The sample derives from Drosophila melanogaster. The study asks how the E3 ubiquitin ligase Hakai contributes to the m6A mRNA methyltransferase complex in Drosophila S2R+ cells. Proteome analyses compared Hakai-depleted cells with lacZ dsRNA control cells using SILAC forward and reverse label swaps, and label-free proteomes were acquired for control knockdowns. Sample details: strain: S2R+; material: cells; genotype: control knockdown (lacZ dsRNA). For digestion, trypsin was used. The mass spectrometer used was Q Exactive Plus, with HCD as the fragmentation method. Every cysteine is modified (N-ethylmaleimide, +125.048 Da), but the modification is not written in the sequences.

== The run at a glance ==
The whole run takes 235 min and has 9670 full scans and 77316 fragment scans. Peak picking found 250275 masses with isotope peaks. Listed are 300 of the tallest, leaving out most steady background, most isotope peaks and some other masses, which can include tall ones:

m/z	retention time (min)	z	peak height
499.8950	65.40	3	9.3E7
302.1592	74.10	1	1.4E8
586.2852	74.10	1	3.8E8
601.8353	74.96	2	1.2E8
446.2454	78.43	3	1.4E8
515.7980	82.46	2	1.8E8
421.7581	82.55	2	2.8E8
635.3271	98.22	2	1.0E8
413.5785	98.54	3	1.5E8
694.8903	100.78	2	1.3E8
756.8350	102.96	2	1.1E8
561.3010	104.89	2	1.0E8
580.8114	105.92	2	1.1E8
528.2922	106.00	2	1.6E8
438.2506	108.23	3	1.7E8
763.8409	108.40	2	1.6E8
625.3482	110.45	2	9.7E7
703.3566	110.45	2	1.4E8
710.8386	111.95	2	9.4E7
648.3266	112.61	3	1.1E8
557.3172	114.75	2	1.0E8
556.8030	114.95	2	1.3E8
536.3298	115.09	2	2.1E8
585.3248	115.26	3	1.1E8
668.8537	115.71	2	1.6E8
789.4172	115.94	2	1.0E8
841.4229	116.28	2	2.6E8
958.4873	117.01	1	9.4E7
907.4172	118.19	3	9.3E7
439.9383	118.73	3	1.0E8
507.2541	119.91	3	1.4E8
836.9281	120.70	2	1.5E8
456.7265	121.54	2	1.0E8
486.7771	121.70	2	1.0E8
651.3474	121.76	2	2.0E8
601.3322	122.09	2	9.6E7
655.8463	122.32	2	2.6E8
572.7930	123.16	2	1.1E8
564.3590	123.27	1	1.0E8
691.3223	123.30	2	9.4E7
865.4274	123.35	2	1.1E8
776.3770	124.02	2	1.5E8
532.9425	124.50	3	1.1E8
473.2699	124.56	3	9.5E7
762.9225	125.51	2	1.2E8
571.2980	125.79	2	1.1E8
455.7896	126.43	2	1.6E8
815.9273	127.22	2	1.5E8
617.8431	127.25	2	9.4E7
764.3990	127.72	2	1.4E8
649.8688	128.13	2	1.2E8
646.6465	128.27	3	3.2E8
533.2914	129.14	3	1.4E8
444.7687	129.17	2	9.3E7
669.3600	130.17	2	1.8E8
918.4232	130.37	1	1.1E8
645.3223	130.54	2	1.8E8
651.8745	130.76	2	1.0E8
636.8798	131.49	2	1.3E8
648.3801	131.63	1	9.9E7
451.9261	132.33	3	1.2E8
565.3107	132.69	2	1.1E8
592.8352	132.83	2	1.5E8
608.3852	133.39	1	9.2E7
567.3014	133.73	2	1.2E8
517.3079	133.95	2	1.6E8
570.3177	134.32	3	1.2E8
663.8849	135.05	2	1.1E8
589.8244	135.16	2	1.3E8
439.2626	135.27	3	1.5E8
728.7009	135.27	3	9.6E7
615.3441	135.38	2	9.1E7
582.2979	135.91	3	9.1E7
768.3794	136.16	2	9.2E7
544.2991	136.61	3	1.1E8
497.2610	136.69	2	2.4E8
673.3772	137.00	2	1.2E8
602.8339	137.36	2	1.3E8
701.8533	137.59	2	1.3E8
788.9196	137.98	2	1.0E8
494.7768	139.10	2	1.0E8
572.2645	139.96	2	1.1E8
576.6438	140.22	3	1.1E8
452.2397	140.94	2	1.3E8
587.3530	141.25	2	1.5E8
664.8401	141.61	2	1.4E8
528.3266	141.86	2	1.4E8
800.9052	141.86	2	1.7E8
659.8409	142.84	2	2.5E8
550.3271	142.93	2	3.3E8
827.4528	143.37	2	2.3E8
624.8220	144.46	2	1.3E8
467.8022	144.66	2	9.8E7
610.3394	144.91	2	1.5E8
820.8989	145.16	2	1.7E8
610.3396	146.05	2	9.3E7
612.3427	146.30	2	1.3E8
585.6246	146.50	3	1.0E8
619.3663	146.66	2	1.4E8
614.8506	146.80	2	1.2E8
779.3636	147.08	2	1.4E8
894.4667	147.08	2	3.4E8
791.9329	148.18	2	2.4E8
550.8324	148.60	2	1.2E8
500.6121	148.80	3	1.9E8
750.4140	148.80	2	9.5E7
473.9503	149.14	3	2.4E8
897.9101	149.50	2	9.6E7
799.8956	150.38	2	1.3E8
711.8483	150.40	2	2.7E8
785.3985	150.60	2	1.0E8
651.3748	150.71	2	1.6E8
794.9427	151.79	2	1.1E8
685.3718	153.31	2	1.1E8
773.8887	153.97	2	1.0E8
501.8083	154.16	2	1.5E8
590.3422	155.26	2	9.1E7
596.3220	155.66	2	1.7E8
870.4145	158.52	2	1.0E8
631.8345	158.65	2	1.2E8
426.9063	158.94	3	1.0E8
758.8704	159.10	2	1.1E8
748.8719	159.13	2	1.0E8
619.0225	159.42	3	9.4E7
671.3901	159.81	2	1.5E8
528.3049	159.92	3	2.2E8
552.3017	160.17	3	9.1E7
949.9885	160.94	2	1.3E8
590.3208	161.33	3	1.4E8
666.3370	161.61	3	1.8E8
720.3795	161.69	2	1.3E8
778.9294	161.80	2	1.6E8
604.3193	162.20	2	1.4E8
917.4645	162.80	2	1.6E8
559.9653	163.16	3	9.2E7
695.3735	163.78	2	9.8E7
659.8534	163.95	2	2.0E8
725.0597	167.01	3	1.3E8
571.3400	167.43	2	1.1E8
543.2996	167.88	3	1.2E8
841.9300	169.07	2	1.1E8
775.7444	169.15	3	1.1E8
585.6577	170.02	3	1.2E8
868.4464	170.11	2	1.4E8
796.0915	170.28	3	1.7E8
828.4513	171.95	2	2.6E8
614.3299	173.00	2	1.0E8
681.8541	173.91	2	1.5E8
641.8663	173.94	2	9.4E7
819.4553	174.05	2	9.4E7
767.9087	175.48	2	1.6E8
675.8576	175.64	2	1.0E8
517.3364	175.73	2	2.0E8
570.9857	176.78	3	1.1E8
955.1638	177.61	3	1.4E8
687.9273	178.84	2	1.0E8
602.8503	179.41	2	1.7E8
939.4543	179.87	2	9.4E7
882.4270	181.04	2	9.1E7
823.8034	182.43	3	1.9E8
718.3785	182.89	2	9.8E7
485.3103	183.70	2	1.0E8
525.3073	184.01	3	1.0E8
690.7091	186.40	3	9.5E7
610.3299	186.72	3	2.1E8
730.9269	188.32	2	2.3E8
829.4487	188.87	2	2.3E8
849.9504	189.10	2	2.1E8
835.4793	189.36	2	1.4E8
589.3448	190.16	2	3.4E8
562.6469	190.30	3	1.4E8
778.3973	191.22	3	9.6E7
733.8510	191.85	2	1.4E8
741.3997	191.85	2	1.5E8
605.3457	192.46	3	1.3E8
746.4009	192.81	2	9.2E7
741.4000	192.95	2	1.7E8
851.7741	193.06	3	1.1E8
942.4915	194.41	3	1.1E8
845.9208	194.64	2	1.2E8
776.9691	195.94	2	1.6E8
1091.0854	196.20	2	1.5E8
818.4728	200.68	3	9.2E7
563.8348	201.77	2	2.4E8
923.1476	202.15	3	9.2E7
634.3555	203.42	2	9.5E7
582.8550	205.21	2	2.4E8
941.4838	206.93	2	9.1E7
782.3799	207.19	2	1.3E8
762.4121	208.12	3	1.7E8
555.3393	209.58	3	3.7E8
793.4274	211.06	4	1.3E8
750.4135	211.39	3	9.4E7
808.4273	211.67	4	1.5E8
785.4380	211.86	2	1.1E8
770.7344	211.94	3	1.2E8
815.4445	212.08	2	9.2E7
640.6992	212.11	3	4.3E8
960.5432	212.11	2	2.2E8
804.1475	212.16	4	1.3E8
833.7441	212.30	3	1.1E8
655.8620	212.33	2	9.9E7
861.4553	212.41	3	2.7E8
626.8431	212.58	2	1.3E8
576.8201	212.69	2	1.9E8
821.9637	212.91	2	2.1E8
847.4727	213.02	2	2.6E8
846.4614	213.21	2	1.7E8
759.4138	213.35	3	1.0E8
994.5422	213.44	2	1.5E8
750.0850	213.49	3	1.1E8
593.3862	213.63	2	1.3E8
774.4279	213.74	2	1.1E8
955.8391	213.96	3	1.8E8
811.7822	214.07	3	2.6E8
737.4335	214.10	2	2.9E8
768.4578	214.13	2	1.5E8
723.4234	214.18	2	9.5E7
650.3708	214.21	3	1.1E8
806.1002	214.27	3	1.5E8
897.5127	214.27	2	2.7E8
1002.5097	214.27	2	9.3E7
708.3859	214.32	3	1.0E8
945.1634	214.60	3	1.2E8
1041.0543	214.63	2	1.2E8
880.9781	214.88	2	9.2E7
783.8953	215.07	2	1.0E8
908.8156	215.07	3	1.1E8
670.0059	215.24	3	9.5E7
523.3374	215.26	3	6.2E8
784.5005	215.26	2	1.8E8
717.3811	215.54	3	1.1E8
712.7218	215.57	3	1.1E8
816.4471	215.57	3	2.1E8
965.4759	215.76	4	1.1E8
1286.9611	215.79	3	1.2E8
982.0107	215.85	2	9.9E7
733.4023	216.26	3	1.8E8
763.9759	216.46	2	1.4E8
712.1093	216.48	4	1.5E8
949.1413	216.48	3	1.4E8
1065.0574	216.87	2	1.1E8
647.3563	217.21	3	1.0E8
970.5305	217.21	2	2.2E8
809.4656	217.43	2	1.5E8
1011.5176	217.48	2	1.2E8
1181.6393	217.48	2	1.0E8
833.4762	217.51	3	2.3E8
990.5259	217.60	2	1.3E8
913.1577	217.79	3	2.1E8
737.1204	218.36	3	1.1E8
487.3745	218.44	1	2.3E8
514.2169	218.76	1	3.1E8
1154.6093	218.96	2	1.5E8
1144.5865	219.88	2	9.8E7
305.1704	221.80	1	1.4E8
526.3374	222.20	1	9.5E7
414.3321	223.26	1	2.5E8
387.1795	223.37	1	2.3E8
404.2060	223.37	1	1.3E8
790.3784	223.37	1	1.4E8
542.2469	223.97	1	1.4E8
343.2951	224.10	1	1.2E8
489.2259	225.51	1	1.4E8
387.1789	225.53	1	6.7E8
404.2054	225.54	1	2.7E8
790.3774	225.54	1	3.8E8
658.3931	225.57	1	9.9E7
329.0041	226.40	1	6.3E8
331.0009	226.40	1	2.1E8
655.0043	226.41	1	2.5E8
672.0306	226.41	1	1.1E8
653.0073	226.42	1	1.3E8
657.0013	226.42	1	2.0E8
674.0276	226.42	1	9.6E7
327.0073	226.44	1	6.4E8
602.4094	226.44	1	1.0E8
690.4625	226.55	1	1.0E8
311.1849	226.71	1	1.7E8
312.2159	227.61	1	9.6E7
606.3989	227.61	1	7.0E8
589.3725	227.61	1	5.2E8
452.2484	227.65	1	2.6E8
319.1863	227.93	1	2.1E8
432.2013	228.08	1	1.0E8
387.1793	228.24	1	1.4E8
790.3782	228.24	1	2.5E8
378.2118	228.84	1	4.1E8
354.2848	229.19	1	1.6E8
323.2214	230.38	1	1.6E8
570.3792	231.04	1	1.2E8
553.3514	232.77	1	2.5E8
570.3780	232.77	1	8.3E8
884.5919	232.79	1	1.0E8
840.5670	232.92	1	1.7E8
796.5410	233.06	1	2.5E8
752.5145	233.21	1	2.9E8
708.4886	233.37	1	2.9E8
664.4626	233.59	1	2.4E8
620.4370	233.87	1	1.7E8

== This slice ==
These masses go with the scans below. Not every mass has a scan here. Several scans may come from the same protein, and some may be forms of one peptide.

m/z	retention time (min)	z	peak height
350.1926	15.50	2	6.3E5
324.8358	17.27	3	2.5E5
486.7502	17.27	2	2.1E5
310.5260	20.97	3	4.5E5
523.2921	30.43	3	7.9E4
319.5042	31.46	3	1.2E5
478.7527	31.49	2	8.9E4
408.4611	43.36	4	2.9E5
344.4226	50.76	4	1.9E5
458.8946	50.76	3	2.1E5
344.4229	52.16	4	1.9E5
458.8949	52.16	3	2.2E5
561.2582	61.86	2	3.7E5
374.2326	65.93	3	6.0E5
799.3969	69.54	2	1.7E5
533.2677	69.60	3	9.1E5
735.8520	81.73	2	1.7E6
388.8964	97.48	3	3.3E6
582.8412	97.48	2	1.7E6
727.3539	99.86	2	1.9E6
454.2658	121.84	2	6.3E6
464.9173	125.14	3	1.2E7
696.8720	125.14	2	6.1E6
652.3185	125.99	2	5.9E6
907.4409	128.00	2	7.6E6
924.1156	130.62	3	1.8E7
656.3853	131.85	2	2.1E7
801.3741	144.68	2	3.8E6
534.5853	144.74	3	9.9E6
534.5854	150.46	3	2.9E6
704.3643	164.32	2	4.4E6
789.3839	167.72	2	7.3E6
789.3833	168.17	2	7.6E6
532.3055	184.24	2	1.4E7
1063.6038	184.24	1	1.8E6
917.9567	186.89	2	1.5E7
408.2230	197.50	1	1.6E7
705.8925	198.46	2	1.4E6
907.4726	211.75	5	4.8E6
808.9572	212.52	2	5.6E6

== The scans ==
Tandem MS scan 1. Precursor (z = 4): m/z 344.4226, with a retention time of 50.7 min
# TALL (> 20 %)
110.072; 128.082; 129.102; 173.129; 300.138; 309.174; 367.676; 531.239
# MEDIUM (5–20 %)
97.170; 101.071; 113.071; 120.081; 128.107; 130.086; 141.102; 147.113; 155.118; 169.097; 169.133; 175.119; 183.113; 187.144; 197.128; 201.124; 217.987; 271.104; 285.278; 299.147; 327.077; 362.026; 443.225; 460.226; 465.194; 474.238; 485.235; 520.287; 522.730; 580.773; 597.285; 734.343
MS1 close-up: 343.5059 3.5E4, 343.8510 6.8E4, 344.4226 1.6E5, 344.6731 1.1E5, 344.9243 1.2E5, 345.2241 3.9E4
Top candidate: LTVCVHHGNNR - 0.99
Protein: Transcription termination factor 2 (lds, P34739)
Peak identities:
* 110.072 = Imm-H
* 175.119 = y1
* 187.144 = a2
* 197.128 = b2-H2O
* 299.147 = y5++
* 367.676 = y6++
* 460.226 = y4
* 465.194 = internal-CVH
* 522.730 = y8-NH3++
* 531.239 = y8++
* 580.773 = y9++
* 597.285 = y5
* 734.343 = y6

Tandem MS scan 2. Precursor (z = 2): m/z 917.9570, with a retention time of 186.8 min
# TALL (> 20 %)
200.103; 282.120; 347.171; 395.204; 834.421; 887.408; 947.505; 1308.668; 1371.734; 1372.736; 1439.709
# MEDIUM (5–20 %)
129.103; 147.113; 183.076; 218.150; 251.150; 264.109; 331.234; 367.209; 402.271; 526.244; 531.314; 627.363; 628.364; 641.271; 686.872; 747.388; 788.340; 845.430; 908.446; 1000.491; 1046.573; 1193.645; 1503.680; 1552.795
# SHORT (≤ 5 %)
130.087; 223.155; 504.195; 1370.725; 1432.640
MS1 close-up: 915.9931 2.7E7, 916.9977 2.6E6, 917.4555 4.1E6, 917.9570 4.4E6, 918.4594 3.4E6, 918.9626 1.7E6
Top candidate: no confident match

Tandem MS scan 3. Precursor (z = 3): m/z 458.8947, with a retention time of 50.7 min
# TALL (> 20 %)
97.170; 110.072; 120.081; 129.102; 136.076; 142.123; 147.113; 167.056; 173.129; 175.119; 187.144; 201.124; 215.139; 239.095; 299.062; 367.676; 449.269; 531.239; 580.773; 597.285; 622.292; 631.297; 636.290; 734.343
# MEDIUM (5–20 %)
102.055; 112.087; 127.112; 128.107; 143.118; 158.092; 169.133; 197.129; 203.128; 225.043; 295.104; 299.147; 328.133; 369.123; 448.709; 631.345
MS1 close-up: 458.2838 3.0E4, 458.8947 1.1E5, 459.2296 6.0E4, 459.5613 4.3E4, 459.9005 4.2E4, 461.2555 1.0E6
Same neutral mass as scan 1, in a different charge state and at about the same time. The peaks in common include that scan's y1, y5, y5++, y6, y6++, y8++ and y9++.
Top candidate: LTVCVHHGNNR - 0.99
Protein: Transcription termination factor 2 (lds, P34739)
Peak identities:
* 110.072 = Imm-H
* 112.087 = Imm-R-NH3
* 158.092 = y1-NH3
* 173.129 = internal-TV-CO
* 175.119 = y1
* 187.144 = a2
* 197.129 = b2-H2O
* 201.124 = internal-TV
* 215.139 = b2
* 299.147 = y5++
* 328.133 = internal-VC
* 367.676 = y6++
* 531.239 = y8++
* 580.773 = y9++
* 597.285 = y5
* 622.292 = y10-H2O++
* 631.297 = y10++
* 734.343 = y6

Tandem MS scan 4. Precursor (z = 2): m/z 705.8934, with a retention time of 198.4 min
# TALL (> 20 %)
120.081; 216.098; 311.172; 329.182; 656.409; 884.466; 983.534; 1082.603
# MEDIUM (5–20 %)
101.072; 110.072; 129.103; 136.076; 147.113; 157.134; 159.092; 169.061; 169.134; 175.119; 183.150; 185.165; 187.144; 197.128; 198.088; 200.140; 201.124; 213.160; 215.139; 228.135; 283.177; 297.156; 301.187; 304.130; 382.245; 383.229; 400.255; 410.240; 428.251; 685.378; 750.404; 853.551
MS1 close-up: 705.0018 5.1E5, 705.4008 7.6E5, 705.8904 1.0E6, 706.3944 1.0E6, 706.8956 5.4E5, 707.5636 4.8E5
Top candidate: GGTLVVCPASLLR - 0.99
Protein: Transcription termination factor 2 (lds, P34739)
Peak identities:
* 175.119 = y1
* 185.165 = internal-LV-CO
* 187.144 = internal-TL-CO
* 197.128 = internal-TL-H2O
* 198.088 = b3-H2O
* 201.124 = internal-SL
* 213.160 = internal-LV
* 215.139 = internal-TL
* 216.098 = b3
* 301.187 = a4
* 311.172 = b4-H2O
* 329.182 = b4
* 400.255 = a5
* 410.240 = b5-H2O
* 428.251 = b5
* 656.409 = y6
* 884.466 = y7
* 983.534 = y8
* 1082.603 = y9

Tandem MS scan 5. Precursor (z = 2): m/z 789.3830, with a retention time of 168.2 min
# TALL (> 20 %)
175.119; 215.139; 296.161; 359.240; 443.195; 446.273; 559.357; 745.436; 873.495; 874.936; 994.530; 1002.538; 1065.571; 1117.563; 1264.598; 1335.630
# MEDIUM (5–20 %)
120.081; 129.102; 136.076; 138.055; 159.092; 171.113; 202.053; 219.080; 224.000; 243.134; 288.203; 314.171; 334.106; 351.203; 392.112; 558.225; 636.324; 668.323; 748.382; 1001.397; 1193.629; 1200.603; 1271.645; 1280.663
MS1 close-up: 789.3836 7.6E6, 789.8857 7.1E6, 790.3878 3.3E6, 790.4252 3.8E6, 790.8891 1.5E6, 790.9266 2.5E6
Top candidate: ELAM(+15.99)DEQWISALR - 0.99
Protein: Transcription termination factor 2 (lds, P34739)
Peak identities:
* 159.092 = Imm-W
* 175.119 = y1
* 215.139 = a2
* 219.080 = internal-AM(+15.99)
* 243.134 = b2
* 288.203 = y2
* 296.161 = b3-H2O
* 314.171 = b3
* 334.106 = internal-AM(+15.99)D
* 359.240 = y3
* 392.112 = internal-M(+15.99)DE
* 443.195 = b4-H2O
* 446.273 = y4
* 558.225 = b5-H2O
* 559.357 = y5
* 636.324 = y11-CH4SO++
* 668.323 = y11++
* 745.436 = y6
* 873.495 = y7
* 1001.397 = b8-H2O
* 1002.538 = y8
* 1117.563 = y9
* 1200.603 = y10-CH4SO
* 1264.598 = y10
* 1271.645 = y11-CH4SO
* 1335.630 = y11

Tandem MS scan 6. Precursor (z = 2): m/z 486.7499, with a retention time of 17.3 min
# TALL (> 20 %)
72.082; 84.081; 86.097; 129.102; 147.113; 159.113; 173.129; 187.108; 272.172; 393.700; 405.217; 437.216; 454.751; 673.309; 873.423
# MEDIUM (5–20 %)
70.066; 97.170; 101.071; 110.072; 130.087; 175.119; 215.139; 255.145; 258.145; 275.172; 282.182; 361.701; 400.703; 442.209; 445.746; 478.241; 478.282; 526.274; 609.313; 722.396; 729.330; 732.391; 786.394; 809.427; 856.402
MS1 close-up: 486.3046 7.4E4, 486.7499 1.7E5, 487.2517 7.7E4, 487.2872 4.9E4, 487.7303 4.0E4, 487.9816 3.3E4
Top candidate: VSLM(+15.99)NHQK - 0.99
Protein: Transcription termination factor 2 (lds, P34739)
Peak identities:
* 72.082 = Imm-V
* 84.081 = Imm-K-NH3
* 86.097 = Imm-L/I
* 101.071 = Imm-Q
* 110.072 = Imm-H
* 129.102 = y1-H2O
* 130.087 = y1-NH3
* 147.113 = y1
* 159.113 = a2
* 187.108 = b2
* 258.145 = y2-NH3
* 275.172 = y2
* 282.182 = b3-H2O
* 361.701 = y6-CH4SO++
* 393.700 = y6++
* 405.217 = y7-CH4SO++
* 437.216 = y7++
* 454.751 = prec-CH4SO++
* 478.241 = prec-NH3++
* 526.274 = y4
* 609.313 = y5-CH4SO
* 673.309 = y5
* 722.396 = y6-CH4SO
* 786.394 = y6
* 809.427 = y7-CH4SO
* 856.402 = y7-NH3
* 873.423 = y7

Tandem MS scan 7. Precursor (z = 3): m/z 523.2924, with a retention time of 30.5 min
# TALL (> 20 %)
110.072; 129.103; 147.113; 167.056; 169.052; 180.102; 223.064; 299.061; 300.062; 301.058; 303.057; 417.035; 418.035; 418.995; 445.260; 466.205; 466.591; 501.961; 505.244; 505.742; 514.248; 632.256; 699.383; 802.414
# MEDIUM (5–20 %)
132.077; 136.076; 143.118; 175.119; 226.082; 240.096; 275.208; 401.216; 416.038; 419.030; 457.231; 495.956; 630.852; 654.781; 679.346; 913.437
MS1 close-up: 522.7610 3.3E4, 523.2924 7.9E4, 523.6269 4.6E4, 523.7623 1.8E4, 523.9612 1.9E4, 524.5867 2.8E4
Top candidate: VAHKLPDKGSQIM(+15.99)K - 0.60 or another sequence or form - 0.40
Protein: Transcription termination factor 2 (lds, P34739), if the peptide is right
Peak identities:
* 110.072 = Imm-H
* 129.103 = y1-H2O
* 143.118 = a2
* 147.113 = y1
* 445.260 = b8++
* 466.591 = y12+++
* 501.961 = prec-CH4SO+++
* 630.852 = y11++
* 679.346 = y6
* 699.383 = y12++

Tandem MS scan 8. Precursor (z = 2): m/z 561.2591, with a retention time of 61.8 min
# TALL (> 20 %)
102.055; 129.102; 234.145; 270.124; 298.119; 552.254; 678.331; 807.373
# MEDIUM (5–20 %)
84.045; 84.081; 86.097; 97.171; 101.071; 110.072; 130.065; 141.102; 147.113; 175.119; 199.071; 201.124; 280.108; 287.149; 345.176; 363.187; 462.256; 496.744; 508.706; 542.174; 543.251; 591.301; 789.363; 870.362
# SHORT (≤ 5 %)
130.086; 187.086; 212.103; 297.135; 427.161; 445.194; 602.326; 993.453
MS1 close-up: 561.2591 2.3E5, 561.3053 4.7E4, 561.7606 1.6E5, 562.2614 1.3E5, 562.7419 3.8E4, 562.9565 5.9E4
Top candidate: QWESEVESK - 0.99
Protein: Transcription termination factor 2 (lds, P34739)
Peak identities:
* 84.045 = Imm-E-H2O
* 84.081 = Imm-K-NH3
* 101.071 = a1
* 102.055 = Imm-E
* 129.102 = y1-H2O
* 130.086 = y1-NH3
* 147.113 = y1
* 234.145 = y2
* 287.149 = a2
* 297.135 = b2-H2O
* 298.119 = b2-NH3
* 345.176 = y3-H2O
* 363.187 = y3
* 427.161 = b3-NH3
* 445.194 = internal-ESEV
* 462.256 = y4
* 552.254 = prec-H2O++
* 591.301 = y5
* 678.331 = y6
* 789.363 = y7-H2O
* 807.373 = y7
* 870.362 = b7-H2O
* 993.453 = y8

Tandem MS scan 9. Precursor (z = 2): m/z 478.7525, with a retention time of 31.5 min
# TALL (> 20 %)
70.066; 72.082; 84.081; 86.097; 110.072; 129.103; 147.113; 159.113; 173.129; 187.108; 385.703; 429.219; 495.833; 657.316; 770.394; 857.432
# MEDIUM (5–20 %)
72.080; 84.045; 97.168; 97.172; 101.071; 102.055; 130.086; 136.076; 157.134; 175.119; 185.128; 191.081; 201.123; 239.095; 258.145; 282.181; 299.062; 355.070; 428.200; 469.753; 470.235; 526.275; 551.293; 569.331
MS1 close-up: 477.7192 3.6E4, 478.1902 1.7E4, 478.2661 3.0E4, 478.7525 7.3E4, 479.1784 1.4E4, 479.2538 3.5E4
Relative to scan 6, this peptide measures about 15.99 Da lighter. The peaks in common include that scan's b2, y1 and y4. Shifted by that mass, divided by the ion's charge: that scan's y5 to 657.316, y6 to 770.394, y6++ to 385.703, y7 to 857.432, y7++ to 429.219.
Top candidate: VSLMNHQK - 0.99
Protein: Transcription termination factor 2 (lds, P34739)
Peak identities:
* 72.082 = Imm-V
* 84.045 = Imm-Q-NH3
* 84.081 = Imm-K-NH3
* 86.097 = Imm-L/I
* 101.071 = Imm-Q
* 110.072 = Imm-H
* 129.103 = y1-H2O
* 130.086 = y1-NH3
* 147.113 = y1
* 159.113 = a2
* 173.129 = internal-SL-CO
* 187.108 = b2
* 201.123 = internal-SL
* 258.145 = y2-NH3
* 282.181 = b3-H2O
* 385.703 = y6++
* 429.219 = y7++
* 469.753 = prec-H2O++
* 470.235 = prec-NH3++
* 526.275 = y4
* 657.316 = y5
* 770.394 = y6
* 857.432 = y7

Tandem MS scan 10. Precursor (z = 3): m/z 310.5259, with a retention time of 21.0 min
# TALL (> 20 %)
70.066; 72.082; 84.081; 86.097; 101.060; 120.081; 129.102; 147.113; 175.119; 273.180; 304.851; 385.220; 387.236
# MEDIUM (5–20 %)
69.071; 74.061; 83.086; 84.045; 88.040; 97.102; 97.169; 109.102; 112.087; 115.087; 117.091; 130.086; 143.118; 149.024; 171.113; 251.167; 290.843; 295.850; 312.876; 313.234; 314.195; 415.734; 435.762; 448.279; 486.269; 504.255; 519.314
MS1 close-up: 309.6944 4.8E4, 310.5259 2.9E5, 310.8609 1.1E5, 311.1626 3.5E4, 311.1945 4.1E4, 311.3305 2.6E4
Top candidate: RIDTLRR - 0.65 or another sequence or form - 0.35
Protein: Transcription termination factor 2 (lds, P34739), if the peptide is right
Peak identities:
* 74.061 = Imm-T
* 86.097 = Imm-L/I
* 88.040 = Imm-D
* 112.087 = Imm-R-NH3
* 175.119 = y1
* 273.180 = y4++
* 304.851 = prec-NH3+++
* 314.195 = y2-NH3
* 385.220 = b3
* 387.236 = y6++
* 486.269 = b4

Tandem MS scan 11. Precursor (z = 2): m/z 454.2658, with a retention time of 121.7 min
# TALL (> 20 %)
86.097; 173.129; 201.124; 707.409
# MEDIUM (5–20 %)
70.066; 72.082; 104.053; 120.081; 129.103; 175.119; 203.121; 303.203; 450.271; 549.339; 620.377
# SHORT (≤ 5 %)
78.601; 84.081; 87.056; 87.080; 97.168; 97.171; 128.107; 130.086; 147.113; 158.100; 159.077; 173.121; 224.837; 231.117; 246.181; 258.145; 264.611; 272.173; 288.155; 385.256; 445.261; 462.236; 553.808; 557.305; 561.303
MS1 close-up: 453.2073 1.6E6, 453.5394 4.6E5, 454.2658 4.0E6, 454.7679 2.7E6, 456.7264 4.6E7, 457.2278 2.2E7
Top candidate: SLSAVFGVK - 0.99
Protein: Transcription termination factor 2 (lds, P34739)
Peak identities:
* 72.082 = Imm-V
* 84.081 = Imm-K-NH3
* 86.097 = Imm-L/I
* 120.081 = Imm-F
* 129.103 = y1-H2O
* 130.086 = y1-NH3
* 147.113 = y1
* 159.077 = internal-SA
* 173.129 = a2
* 201.124 = b2
* 246.181 = y2
* 258.145 = internal-SAV
* 288.155 = b3
* 303.203 = y3
* 445.261 = prec-H2O++
* 450.271 = y4
* 549.339 = y5
* 620.377 = y6
* 707.409 = y7

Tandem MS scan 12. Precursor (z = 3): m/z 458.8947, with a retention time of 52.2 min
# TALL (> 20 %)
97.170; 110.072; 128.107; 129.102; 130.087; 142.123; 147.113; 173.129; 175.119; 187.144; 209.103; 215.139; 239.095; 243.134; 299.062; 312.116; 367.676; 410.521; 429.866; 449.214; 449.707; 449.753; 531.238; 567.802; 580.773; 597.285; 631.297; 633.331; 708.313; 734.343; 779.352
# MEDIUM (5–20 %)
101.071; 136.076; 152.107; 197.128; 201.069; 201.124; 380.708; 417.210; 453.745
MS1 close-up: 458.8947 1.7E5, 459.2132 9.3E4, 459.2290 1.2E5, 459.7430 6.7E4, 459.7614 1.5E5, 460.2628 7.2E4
The same precursor as scan 3. The peaks in common include that scan's b2, y1, y5, y6, y6++, y8++, y9++ and y10++.
Top candidate: LTVCVHHGNNR - 0.99
Protein: Transcription termination factor 2 (lds, P34739)
Peak identities:
* 110.072 = Imm-H
* 173.129 = internal-TV-CO
* 175.119 = y1
* 187.144 = a2
* 197.128 = b2-H2O
* 201.124 = internal-TV
* 215.139 = b2
* 367.676 = y6++
* 417.210 = y7++
* 531.238 = y8++
* 580.773 = y9++
* 597.285 = y5
* 631.297 = y10++
* 734.343 = y6

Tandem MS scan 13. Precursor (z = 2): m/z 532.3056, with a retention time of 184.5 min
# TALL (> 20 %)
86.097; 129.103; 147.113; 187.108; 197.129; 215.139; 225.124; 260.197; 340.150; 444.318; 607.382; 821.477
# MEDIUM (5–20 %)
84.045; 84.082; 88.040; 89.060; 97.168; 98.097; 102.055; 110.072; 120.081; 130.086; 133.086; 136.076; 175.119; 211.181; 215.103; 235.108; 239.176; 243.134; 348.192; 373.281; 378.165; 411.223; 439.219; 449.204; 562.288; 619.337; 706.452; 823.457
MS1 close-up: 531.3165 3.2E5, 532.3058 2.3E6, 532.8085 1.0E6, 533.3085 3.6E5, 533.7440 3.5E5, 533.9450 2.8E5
Top candidate: ELDVYALLK - 0.99
Protein: Transcription termination factor 2 (lds, P34739)
Peak identities:
* 84.045 = Imm-E-H2O
* 84.082 = Imm-K-NH3
* 86.097 = Imm-L/I
* 88.040 = Imm-D
* 102.055 = a1
* 129.103 = y1-H2O
* 130.086 = y1-NH3
* 136.076 = Imm-Y
* 147.113 = y1
* 187.108 = internal-DV-CO
* 215.103 = internal-DV
* 215.139 = a2
* 225.124 = b2-H2O
* 235.108 = internal-YA
* 243.134 = b2
* 260.197 = y2
* 340.150 = b3-H2O
* 348.192 = internal-YAL
* 373.281 = y3
* 378.165 = internal-DVY
* 439.219 = b4-H2O
* 444.318 = y4
* 449.204 = internal-DVYA
* 607.382 = y5
* 706.452 = y6
* 821.477 = y7

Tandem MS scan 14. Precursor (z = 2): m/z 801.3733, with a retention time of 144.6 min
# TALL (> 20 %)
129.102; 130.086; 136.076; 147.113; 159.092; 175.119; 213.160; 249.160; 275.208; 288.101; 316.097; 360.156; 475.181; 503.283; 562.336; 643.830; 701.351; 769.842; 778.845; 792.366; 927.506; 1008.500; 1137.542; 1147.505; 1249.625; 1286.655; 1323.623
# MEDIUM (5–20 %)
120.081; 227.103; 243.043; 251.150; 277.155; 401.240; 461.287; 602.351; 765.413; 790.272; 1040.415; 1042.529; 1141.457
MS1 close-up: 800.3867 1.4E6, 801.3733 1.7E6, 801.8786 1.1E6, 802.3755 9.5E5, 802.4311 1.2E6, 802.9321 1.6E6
Top candidate: CSPFDDLHTWKK - 0.99
Protein: Transcription termination factor 2 (lds, P34739)
Peak identities:
* 120.081 = Imm-F
* 129.102 = y1-H2O
* 130.086 = y1-NH3
* 147.113 = y1
* 159.092 = Imm-W
* 275.208 = y2
* 288.101 = a2
* 316.097 = b2
* 360.156 = internal-PFD
* 461.287 = y3
* 475.181 = internal-PFDD
* 562.336 = y4
* 643.830 = y10++
* 790.272 = b6
* 792.366 = prec-H2O++
* 927.506 = y7
* 1040.415 = b8
* 1042.529 = y8
* 1141.457 = b9
* 1286.655 = y10

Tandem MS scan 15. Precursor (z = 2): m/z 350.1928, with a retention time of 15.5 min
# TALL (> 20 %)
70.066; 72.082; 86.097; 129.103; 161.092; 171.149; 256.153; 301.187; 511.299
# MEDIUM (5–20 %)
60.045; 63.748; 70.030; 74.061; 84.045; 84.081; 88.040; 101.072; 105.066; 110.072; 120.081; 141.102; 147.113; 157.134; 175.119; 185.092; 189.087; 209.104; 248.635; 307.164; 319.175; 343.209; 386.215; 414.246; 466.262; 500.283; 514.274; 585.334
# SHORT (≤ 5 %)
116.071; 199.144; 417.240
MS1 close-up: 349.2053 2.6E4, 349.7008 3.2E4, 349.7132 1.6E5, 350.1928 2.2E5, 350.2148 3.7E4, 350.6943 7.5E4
Top candidate: TSPAAPR - 0.90
Protein: Transcription termination factor 2 (lds, P34739)
Peak identities:
* 60.045 = Imm-S
* 70.066 = Imm-P
* 74.061 = a1
* 161.092 = a2
* 175.119 = y1
* 189.087 = b2
* 256.153 = y5++
* 343.209 = y3
* 414.246 = y4
* 511.299 = y5

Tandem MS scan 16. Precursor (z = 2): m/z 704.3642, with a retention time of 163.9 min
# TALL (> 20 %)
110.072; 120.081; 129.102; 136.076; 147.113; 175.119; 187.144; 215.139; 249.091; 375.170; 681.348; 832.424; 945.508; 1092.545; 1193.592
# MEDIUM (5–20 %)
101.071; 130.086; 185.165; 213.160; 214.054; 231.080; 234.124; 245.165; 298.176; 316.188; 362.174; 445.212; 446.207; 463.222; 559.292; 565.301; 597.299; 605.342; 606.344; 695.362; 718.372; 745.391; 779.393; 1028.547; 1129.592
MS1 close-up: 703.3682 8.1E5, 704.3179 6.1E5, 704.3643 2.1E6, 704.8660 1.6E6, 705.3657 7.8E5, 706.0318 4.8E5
Top candidate: TLTM(+15.99)ISSVLACK - 0.99
Protein: Transcription termination factor 2 (lds, P34739)
Peak identities:
* 129.102 = y1-H2O
* 130.086 = y1-NH3
* 147.113 = y1
* 185.165 = internal-VL-CO
* 187.144 = a2
* 213.160 = internal-VL
* 215.139 = b2
* 231.080 = internal-TM(+15.99)-H2O
* 249.091 = internal-TM(+15.99)
* 298.176 = b3-H2O
* 316.188 = b3
* 362.174 = internal-LTM(+15.99)
* 375.170 = y2
* 445.212 = b4-H2O
* 446.207 = y3
* 463.222 = b4
* 559.292 = y4
* 565.301 = y10-CH4SO++
* 597.299 = y10++
* 695.362 = prec-H2O++
* 745.391 = y6
* 832.424 = y7
* 945.508 = y8
* 1028.547 = y9-CH4SO
* 1092.545 = y9
* 1129.592 = y10-CH4SO
* 1193.592 = y10

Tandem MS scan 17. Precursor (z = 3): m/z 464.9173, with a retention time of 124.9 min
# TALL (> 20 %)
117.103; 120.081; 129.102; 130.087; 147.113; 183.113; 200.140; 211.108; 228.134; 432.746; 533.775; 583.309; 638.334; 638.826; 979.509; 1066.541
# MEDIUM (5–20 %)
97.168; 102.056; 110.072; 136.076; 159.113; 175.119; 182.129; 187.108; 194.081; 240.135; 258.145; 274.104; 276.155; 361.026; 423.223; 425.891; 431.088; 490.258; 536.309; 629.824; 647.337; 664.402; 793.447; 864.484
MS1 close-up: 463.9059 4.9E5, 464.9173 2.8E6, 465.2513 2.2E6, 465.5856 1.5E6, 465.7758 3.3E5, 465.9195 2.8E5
Top candidate: VQVSDAEKLFEK - 0.99
Protein: Transcription termination factor 2 (lds, P34739)
Peak identities:
* 102.056 = Imm-E
* 120.081 = Imm-F
* 129.102 = y1-H2O
* 130.087 = y1-NH3
* 147.113 = y1
* 159.113 = internal-VS-CO
* 187.108 = internal-VS
* 200.140 = a2
* 211.108 = b2-NH3
* 228.134 = b2
* 258.145 = y2-H2O
* 274.104 = internal-SDA
* 276.155 = y2
* 423.223 = y3
* 432.746 = y7++
* 490.258 = y8++
* 533.775 = y9++
* 536.309 = y4
* 583.309 = y10++
* 638.334 = y11-H2O++
* 638.826 = y11-NH3++
* 647.337 = y11++
* 664.402 = y5
* 793.447 = y6
* 864.484 = y7
* 979.509 = y8
* 1066.541 = y9

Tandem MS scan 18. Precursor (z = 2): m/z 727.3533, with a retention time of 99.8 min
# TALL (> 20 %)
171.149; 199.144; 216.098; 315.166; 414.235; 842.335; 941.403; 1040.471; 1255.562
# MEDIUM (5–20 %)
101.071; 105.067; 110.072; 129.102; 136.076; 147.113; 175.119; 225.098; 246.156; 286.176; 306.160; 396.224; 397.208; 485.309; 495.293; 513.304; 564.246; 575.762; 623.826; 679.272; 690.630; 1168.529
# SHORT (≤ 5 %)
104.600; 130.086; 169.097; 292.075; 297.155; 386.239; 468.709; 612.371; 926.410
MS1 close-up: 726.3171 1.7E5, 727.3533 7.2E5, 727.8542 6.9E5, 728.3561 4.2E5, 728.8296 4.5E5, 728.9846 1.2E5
Top candidate: VVSQVVYDEEMR - 0.99
Protein: Transcription termination factor 2 (lds, P34739)
Peak identities:
* 101.071 = Imm-Q
* 136.076 = Imm-Y
* 171.149 = a2
* 175.119 = y1
* 199.144 = b2
* 216.098 = internal-SQ
* 286.176 = b3
* 297.155 = internal-VSQ-H2O
* 306.160 = y2
* 315.166 = internal-VSQ
* 386.239 = a4
* 396.224 = b4-H2O
* 397.208 = b4-NH3
* 414.235 = b4
* 485.309 = a5
* 495.293 = b5-H2O
* 513.304 = b5
* 564.246 = y4
* 575.762 = y9-H2O++
* 612.371 = b6
* 679.272 = y5
* 842.335 = y6
* 941.403 = y7
* 1040.471 = y8
* 1168.529 = y9
* 1255.562 = y10

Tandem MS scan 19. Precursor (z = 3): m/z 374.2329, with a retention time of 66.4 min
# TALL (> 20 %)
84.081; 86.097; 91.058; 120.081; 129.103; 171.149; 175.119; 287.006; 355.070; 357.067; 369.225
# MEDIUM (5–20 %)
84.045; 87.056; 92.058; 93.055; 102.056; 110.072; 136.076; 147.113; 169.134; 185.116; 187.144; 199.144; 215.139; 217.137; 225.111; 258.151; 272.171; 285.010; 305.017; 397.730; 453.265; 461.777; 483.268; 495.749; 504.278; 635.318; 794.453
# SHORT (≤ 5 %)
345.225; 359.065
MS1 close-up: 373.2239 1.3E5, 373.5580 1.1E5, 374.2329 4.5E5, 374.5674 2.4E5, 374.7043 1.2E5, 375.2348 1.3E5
Top candidate: VVKPTLNPPR - 0.99
Protein: Transcription termination factor 2 (lds, P34739)
Peak identities:
* 84.081 = Imm-K-NH3
* 86.097 = Imm-L/I
* 87.056 = Imm-N
* 171.149 = a2
* 175.119 = y1
* 185.116 = y3++
* 199.144 = b2
* 272.171 = y2
* 369.225 = y3
* 397.730 = y7++
* 453.265 = y8-NH3++
* 461.777 = y8++
* 483.268 = y4
* 794.453 = y7

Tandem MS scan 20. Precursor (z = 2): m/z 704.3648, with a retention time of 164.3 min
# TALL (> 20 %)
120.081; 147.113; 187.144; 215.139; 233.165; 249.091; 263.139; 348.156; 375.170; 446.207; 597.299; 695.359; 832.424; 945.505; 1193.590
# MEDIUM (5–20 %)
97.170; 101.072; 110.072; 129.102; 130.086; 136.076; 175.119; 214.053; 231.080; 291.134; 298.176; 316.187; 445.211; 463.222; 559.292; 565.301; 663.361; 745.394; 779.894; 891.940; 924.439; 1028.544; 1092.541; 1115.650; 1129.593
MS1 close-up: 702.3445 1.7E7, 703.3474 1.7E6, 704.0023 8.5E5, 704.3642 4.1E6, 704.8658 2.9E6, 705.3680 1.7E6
Same precursor as scan 16 and at about the same time. The peaks in common include that scan's y3, y4, y6, y7, y8, y9, y10 and y10++.
Top candidate: TLTM(+15.99)ISSVLACK - 0.99
Protein: Transcription termination factor 2 (lds, P34739)
Peak identities:
* 129.102 = y1-H2O
* 130.086 = y1-NH3
* 147.113 = y1
* 187.144 = a2
* 215.139 = b2
* 231.080 = internal-TM(+15.99)-H2O
* 249.091 = internal-TM(+15.99)
* 298.176 = b3-H2O
* 316.187 = b3
* 348.156 = internal-M(+15.99)IS
* 375.170 = y2
* 445.211 = b4-H2O
* 446.207 = y3
* 463.222 = b4
* 559.292 = y4
* 565.301 = y10-CH4SO++
* 597.299 = y10++
* 695.359 = prec-H2O++
* 745.394 = y6
* 832.424 = y7
* 945.505 = y8
* 1028.544 = y9-CH4SO
* 1092.541 = y9
* 1129.593 = y10-CH4SO
* 1193.590 = y10

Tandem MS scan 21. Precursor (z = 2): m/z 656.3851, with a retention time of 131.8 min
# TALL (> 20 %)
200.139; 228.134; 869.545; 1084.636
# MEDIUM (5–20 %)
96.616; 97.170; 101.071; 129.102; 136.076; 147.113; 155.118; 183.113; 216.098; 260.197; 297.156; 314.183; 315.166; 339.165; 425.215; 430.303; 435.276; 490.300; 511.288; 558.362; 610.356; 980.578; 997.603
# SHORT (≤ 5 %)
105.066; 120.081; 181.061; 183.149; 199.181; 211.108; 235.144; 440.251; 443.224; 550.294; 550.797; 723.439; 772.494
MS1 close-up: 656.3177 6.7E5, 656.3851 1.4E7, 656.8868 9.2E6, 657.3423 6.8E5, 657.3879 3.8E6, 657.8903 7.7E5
Top candidate: NLSQPTIQAVLK - 0.99
Protein: Transcription termination factor 2 (lds, P34739)
Peak identities:
* 101.071 = Imm-Q
* 129.102 = y1-H2O
* 147.113 = y1
* 200.139 = a2
* 211.108 = b2-NH3
* 216.098 = internal-SQ
* 228.134 = b2
* 260.197 = y2
* 297.156 = b3-H2O
* 315.166 = b3
* 425.215 = b4-H2O
* 430.303 = y4
* 435.276 = y8++
* 440.251 = internal-QPTI
* 443.224 = b4
* 490.300 = y9-H2O++
* 511.288 = internal-PTIQA
* 558.362 = y5
* 610.356 = internal-PTIQAV
* 772.494 = y7
* 869.545 = y8
* 980.578 = y9-NH3
* 997.603 = y9
* 1084.636 = y10

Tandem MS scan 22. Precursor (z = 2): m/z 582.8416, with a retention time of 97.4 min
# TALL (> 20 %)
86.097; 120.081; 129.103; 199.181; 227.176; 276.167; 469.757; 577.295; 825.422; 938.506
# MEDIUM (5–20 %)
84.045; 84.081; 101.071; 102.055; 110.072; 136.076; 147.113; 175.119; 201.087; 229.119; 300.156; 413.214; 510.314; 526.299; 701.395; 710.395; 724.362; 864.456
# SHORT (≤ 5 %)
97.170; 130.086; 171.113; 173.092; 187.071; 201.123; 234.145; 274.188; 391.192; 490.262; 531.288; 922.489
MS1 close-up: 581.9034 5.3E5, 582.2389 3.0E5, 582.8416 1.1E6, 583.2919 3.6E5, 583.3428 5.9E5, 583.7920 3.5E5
Top candidate: IILDEAHVVR - 0.99
Protein: Transcription termination factor 2 (lds, P34739)
Peak identities:
* 84.045 = Imm-E-H2O
* 86.097 = Imm-L/I
* 102.055 = Imm-E
* 110.072 = Imm-H
* 173.092 = internal-EA-CO
* 175.119 = y1
* 199.181 = a2
* 201.087 = internal-EA
* 201.123 = internal-LD-CO
* 227.176 = b2
* 229.119 = internal-LD
* 274.188 = y2
* 413.214 = y7++
* 469.757 = y8++
* 510.314 = y4
* 526.299 = y9++
* 710.395 = y6
* 825.422 = y7
* 938.506 = y8

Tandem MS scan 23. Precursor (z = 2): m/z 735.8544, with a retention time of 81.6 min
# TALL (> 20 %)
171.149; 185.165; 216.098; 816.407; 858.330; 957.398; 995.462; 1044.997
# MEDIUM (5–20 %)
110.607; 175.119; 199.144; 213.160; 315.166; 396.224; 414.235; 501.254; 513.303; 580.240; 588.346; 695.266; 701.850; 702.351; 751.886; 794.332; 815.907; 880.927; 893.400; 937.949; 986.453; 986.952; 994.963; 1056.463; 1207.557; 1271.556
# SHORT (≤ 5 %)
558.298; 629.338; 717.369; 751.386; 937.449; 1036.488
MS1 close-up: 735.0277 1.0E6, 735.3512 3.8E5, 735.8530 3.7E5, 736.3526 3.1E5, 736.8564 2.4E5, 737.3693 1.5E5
Top candidate: VVSQVVYDEEM(+15.99)R via the M+1 peak - 0.99
Protein: Transcription termination factor 2 (lds, P34739)
Peak identities:
* 171.149 = a2
* 175.119 = y1
* 199.144 = b2
* 315.166 = internal-VSQ
* 396.224 = b4-H2O
* 414.235 = b4
* 513.303 = b5
* 580.240 = y4
* 695.266 = y5
* 794.332 = y6-CH4SO
* 858.330 = y6
* 893.400 = y7-CH4SO
* 957.398 = y7
* 1056.463 = y8
* 1207.557 = y10-CH4SO
* 1271.556 = y10

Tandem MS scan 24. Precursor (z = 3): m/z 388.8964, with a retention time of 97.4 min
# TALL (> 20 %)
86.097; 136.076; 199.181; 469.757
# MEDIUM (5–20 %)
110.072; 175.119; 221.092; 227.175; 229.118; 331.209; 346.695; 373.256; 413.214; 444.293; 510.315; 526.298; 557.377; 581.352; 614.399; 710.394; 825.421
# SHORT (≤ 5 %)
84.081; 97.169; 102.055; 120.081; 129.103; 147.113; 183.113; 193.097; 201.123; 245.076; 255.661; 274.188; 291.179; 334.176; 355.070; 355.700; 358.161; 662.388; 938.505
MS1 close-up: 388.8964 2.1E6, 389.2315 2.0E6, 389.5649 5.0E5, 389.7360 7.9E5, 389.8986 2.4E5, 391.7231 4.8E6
Same neutral mass as scan 22, at another charge and at about the same time. The peaks in common include scan 22's y2, y4, y6, y7, y7++, y8, y8++ and y9++.
Top candidate: IILDEAHVVR - 0.99
Protein: Transcription termination factor 2 (lds, P34739)
Peak identities:
* 86.097 = Imm-L/I
* 102.055 = Imm-E
* 110.072 = Imm-H
* 175.119 = y1
* 199.181 = a2
* 201.123 = internal-LD-CO
* 227.175 = b2
* 229.118 = internal-LD
* 245.076 = internal-DE
* 255.661 = y4++
* 274.188 = y2
* 291.179 = y5++
* 346.695 = y6-H2O++
* 355.700 = y6++
* 358.161 = internal-LDE
* 373.256 = y3
* 413.214 = y7++
* 469.757 = y8++
* 510.315 = y4
* 526.298 = y9++
* 581.352 = y5
* 710.394 = y6
* 825.421 = y7
* 938.505 = y8
Probably mixed in: YGLIGVR (2+, m/z 389.23): b2 221.092, y3 331.209, b3 334.176, y4 444.293, y5 557.377, y6 614.399

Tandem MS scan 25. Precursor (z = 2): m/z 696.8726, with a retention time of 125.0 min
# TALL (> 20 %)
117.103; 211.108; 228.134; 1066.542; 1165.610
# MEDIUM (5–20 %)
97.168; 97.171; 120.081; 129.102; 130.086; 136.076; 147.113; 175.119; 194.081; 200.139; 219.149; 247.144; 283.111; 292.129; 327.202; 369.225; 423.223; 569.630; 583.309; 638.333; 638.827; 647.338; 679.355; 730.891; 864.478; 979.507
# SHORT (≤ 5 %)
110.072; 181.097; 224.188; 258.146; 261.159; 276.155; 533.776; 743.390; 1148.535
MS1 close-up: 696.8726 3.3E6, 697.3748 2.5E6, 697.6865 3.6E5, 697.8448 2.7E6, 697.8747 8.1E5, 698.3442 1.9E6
Same neutral mass as scan 17, at another charge and at about the same time. Shared peaks include scan 17's y2, y3, y7, y8, y9, y9++, y10++ and y11++.
Top candidate: VQVSDAEKLFEK - 0.99
Protein: Transcription termination factor 2 (lds, P34739)
Peak identities:
* 120.081 = Imm-F
* 129.102 = y1-H2O
* 130.086 = y1-NH3
* 147.113 = y1
* 200.139 = a2
* 211.108 = b2-NH3
* 228.134 = b2
* 258.146 = y2-H2O
* 261.159 = internal-LF
* 276.155 = y2
* 327.202 = b3
* 423.223 = y3
* 533.776 = y9++
* 583.309 = y10++
* 638.333 = y11-H2O++
* 638.827 = y11-NH3++
* 647.338 = y11++
* 864.478 = y7
* 979.507 = y8
* 1066.542 = y9
* 1165.610 = y10

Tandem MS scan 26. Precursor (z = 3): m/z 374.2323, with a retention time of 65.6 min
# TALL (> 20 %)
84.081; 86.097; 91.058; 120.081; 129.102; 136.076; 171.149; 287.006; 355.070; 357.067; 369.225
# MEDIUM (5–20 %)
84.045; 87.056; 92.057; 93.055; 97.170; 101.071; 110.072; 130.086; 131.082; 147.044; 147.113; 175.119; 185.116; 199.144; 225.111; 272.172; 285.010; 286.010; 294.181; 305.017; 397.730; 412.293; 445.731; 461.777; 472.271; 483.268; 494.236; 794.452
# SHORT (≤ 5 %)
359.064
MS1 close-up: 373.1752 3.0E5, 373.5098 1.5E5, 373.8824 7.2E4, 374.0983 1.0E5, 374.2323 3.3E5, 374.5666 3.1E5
The same precursor as scan 19. Recurring here: scan 19's y1, y2, y3, y3++, y4, y7, y7++ and y8++.
Top candidate: VVKPTLNPPR - 0.99
Protein: Transcription termination factor 2 (lds, P34739)
Peak identities:
* 84.081 = Imm-K-NH3
* 86.097 = Imm-L/I
* 87.056 = Imm-N
* 171.149 = a2
* 175.119 = y1
* 185.116 = y3++
* 199.144 = b2
* 272.172 = y2
* 369.225 = y3
* 397.730 = y7++
* 461.777 = y8++
* 483.268 = y4
* 794.452 = y7

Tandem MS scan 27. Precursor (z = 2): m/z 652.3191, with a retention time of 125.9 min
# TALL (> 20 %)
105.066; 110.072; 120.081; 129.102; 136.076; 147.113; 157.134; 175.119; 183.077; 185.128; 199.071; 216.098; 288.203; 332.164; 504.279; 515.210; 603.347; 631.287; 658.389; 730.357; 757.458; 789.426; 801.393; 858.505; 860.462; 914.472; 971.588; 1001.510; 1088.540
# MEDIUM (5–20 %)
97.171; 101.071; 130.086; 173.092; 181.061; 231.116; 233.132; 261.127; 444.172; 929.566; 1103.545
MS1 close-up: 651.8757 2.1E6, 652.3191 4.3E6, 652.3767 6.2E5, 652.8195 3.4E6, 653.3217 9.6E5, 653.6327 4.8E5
Top candidate: SQSSLAVCDLR - 0.99
Protein: Transcription termination factor 2 (lds, P34739)
Peak identities:
* 101.071 = Imm-Q
* 175.119 = y1
* 199.071 = b2-NH3
* 216.098 = b2
* 288.203 = y2
* 631.287 = y4
* 730.357 = y5
* 801.393 = y6
* 914.472 = y7
* 1001.510 = y8
* 1088.540 = y9

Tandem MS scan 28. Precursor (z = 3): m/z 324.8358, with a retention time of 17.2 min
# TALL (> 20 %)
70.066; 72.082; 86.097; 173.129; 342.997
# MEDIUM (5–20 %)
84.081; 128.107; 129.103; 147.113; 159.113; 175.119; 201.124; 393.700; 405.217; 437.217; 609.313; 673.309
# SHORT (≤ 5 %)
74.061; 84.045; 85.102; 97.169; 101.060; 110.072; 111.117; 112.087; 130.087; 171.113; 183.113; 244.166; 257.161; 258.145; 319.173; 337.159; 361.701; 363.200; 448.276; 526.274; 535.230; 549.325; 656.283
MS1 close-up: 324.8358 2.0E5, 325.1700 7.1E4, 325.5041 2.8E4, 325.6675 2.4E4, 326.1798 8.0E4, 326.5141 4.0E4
The same neutral mass as scan 6, at another charge and at about the same time. The peaks in common include that scan's y1, y4, y5, y6++ and y7++.
Top candidate: VSLM(+15.99)NHQK - 0.99
Protein: Transcription termination factor 2 (lds, P34739)
Peak identities:
* 72.082 = Imm-V
* 74.061 = y1++
* 84.045 = Imm-Q-NH3
* 84.081 = Imm-K-NH3
* 86.097 = Imm-L/I
* 110.072 = Imm-H
* 129.103 = y1-H2O
* 130.087 = y1-NH3
* 147.113 = y1
* 159.113 = a2
* 173.129 = internal-SL-CO
* 183.113 = internal-SL-H2O
* 201.124 = internal-SL
* 257.161 = y2-H2O
* 258.145 = y2-NH3
* 337.159 = y5++
* 361.701 = y6-CH4SO++
* 393.700 = y6++
* 405.217 = y7-CH4SO++
* 437.217 = y7++
* 526.274 = y4
* 609.313 = y5-CH4SO
* 656.283 = y5-NH3
* 673.309 = y5

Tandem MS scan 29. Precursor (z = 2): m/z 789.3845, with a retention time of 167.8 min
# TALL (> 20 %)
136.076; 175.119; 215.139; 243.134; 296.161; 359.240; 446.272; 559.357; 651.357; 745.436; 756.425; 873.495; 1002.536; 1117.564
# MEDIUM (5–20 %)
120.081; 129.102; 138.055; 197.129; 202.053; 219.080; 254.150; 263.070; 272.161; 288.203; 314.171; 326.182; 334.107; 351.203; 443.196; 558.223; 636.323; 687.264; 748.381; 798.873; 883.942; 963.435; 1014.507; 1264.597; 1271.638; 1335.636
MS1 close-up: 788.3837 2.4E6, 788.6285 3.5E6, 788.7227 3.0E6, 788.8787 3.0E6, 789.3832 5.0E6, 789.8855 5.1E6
The same precursor as scan 5 and at about the same time. Shared peaks include scan 5's y4, y5, y6, y7, y8, y9, y10 and y11.
Top candidate: ELAM(+15.99)DEQWISALR - 0.99
Protein: Transcription termination factor 2 (lds, P34739)
Peak identities:
* 175.119 = y1
* 215.139 = a2
* 219.080 = internal-AM(+15.99)
* 243.134 = b2
* 254.150 = internal-ISA-H2O
* 263.070 = internal-M(+15.99)D
* 272.161 = internal-ISA
* 288.203 = y2
* 296.161 = b3-H2O
* 314.171 = b3
* 334.107 = internal-AM(+15.99)D
* 359.240 = y3
* 443.196 = b4-H2O
* 446.272 = y4
* 558.223 = b5-H2O
* 559.357 = y5
* 687.264 = b6-H2O
* 745.436 = y6
* 873.495 = y7
* 1002.536 = y8
* 1117.564 = y9
* 1264.597 = y10
* 1271.638 = y11-CH4SO
* 1335.636 = y11

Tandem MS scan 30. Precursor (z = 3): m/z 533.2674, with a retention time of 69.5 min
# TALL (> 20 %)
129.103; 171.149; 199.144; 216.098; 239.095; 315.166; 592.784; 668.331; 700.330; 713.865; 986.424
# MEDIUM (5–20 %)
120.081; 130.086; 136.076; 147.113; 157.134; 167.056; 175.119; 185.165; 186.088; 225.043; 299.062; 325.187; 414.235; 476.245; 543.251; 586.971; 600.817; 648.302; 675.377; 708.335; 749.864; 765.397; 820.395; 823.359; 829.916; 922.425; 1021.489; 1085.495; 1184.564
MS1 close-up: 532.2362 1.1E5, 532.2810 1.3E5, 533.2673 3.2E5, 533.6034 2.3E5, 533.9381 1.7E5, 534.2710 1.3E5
Compared with scan 18, this peptide measures about 144.09 Da heavier. The peaks in common include that scan's b2 and b4. Moved by the same mass: scan 18's y4 to 708.335 (y5 here), y5 to 823.359 (y6 here), y6 to 986.424 (y7 here), y7 to 1085.495 (y8 here), y8 to 1184.564 (y9 here).
Top candidate: VVSQVVYDEEM(+15.99)RK - 0.99
Protein: Transcription termination factor 2 (lds, P34739)
Peak identities:
* 129.103 = y1-H2O
* 130.086 = y1-NH3
* 136.076 = Imm-Y
* 147.113 = y1
* 171.149 = a2
* 199.144 = b2
* 216.098 = internal-SQ
* 315.166 = internal-VSQ
* 414.235 = b4
* 543.251 = y8++
* 592.784 = y9++
* 648.302 = y10-NH3++
* 668.331 = y11-CH4SO++
* 700.330 = y11++
* 708.335 = y5
* 749.864 = y12++
* 823.359 = y6
* 922.425 = y7-CH4SO
* 986.424 = y7
* 1021.489 = y8-CH4SO
* 1085.495 = y8
* 1184.564 = y9

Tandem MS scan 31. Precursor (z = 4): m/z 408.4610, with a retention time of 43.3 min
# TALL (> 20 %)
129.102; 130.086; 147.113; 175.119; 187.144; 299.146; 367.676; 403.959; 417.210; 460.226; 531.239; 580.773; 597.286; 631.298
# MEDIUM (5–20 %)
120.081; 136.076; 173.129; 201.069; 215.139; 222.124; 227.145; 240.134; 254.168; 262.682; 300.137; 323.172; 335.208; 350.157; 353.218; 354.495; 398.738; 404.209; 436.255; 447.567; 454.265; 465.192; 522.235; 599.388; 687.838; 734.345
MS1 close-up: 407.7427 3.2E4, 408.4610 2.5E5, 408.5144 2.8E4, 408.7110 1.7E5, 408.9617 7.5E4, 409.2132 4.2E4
Relative to scan 3, this peptide measures about 256.15 Da heavier. Shared peaks include scan 3's y1, y5, y5++, y6, y6++, y8++, y9++ and y10++.
Top candidate: QKLTVCVHHGNNR - 0.99
Protein: Transcription termination factor 2 (lds, P34739)
Peak identities:
* 120.081 = b2-H2O++
* 175.119 = y1
* 187.144 = internal-LT-CO
* 215.139 = internal-LT
* 227.145 = b4-H2O++
* 240.134 = b2-NH3
* 299.146 = y5++
* 353.218 = b3-NH3
* 354.495 = y8+++
* 367.676 = y6++
* 403.959 = prec-H2O++++
* 404.209 = prec-NH3++++
* 417.210 = y7++
* 454.265 = b4-NH3
* 460.226 = y4
* 465.192 = internal-CVH
* 531.239 = y8++
* 580.773 = y9++
* 597.286 = y5
* 631.298 = y10++
* 687.838 = y11++
* 734.345 = y6

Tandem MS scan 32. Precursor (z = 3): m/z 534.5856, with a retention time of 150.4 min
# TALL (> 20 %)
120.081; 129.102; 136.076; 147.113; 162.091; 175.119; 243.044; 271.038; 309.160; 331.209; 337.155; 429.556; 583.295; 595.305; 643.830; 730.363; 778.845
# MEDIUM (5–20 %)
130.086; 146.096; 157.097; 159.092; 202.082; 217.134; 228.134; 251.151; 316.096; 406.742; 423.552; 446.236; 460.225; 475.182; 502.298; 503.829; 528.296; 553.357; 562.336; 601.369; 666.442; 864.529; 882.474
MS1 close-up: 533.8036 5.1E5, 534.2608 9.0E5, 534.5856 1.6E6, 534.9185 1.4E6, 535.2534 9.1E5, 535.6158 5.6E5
The same neutral mass as scan 14, in a different charge state, but 6 min later. The peaks in common include scan 14's b2, y1, y4 and y10++.
Top candidate: CSPFDDLHTWKK - 0.90
Protein: Transcription termination factor 2 (lds, P34739)
Peak identities:
* 120.081 = Imm-F
* 129.102 = y1-H2O
* 130.086 = y1-NH3
* 147.113 = y1
* 159.092 = Imm-W
* 316.096 = b2
* 406.742 = y6++
* 429.556 = y10+++
* 475.182 = internal-PFDD
* 562.336 = y4
* 595.305 = y9++
* 643.830 = y10++

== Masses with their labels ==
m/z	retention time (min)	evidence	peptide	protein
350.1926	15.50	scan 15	TSPAAPR	lds
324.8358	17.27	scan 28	VSLM(+15.99)NHQK	lds
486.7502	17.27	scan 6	VSLM(+15.99)NHQK	lds
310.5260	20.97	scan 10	RIDTLRR (uncertain)	lds, if the peptide is right
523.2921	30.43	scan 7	VAHKLPDKGSQIM(+15.99)K (uncertain)	lds, if the peptide is right
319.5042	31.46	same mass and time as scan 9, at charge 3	VSLMNHQK	lds
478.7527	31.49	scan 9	VSLMNHQK	lds
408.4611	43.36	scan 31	QKLTVCVHHGNNR	lds
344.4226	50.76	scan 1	LTVCVHHGNNR	lds
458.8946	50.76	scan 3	LTVCVHHGNNR	lds
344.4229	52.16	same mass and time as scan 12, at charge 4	LTVCVHHGNNR	lds
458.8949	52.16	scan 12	LTVCVHHGNNR	lds
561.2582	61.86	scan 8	QWESEVESK	lds
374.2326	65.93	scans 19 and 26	VVKPTLNPPR	lds
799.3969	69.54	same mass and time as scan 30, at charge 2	VVSQVVYDEEM(+15.99)RK	lds
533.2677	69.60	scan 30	VVSQVVYDEEM(+15.99)RK	lds
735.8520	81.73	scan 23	VVSQVVYDEEM(+15.99)R via the M+1 peak	lds
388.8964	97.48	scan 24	IILDEAHVVR	lds
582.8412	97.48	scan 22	IILDEAHVVR	lds
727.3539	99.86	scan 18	VVSQVVYDEEMR	lds
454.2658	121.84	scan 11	SLSAVFGVK	lds
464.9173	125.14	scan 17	VQVSDAEKLFEK	lds
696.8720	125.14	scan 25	VQVSDAEKLFEK	lds
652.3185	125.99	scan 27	SQSSLAVCDLR	lds
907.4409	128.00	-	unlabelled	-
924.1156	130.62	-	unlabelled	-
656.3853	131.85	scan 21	NLSQPTIQAVLK	lds
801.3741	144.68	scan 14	CSPFDDLHTWKK	lds
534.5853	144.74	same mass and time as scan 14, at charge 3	CSPFDDLHTWKK	lds
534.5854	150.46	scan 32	CSPFDDLHTWKK	lds
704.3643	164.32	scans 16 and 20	TLTM(+15.99)ISSVLACK	lds
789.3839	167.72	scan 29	ELAM(+15.99)DEQWISALR	lds
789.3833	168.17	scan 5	ELAM(+15.99)DEQWISALR	lds
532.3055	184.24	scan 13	ELDVYALLK	lds
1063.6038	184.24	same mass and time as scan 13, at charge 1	ELDVYALLK	lds
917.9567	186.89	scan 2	unlabelled	-
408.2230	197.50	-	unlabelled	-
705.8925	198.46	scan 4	GGTLVVCPASLLR	lds
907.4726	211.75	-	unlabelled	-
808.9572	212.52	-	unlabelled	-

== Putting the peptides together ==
- Scans 1, 3, 4, 5, 6, 8, 9, 11, 12, 13, 14, 15, 16, 17, 18, 19, 20, 21, 22, 23, 24, 25, 26, 27, 28, 29, 30, 31 and 32: 18 peptides of Transcription termination factor 2 (lds, P34739). These scans cover residues 255-266, 269-275, 286-298, 304-315, 337-349, 360-369, 437-444, 472-483, 525-546, 550-562, 588-596, 600-609, 613-623, 639-647 and 651-662 of its 1061 residues. Scans 7 and 10 may belong here too.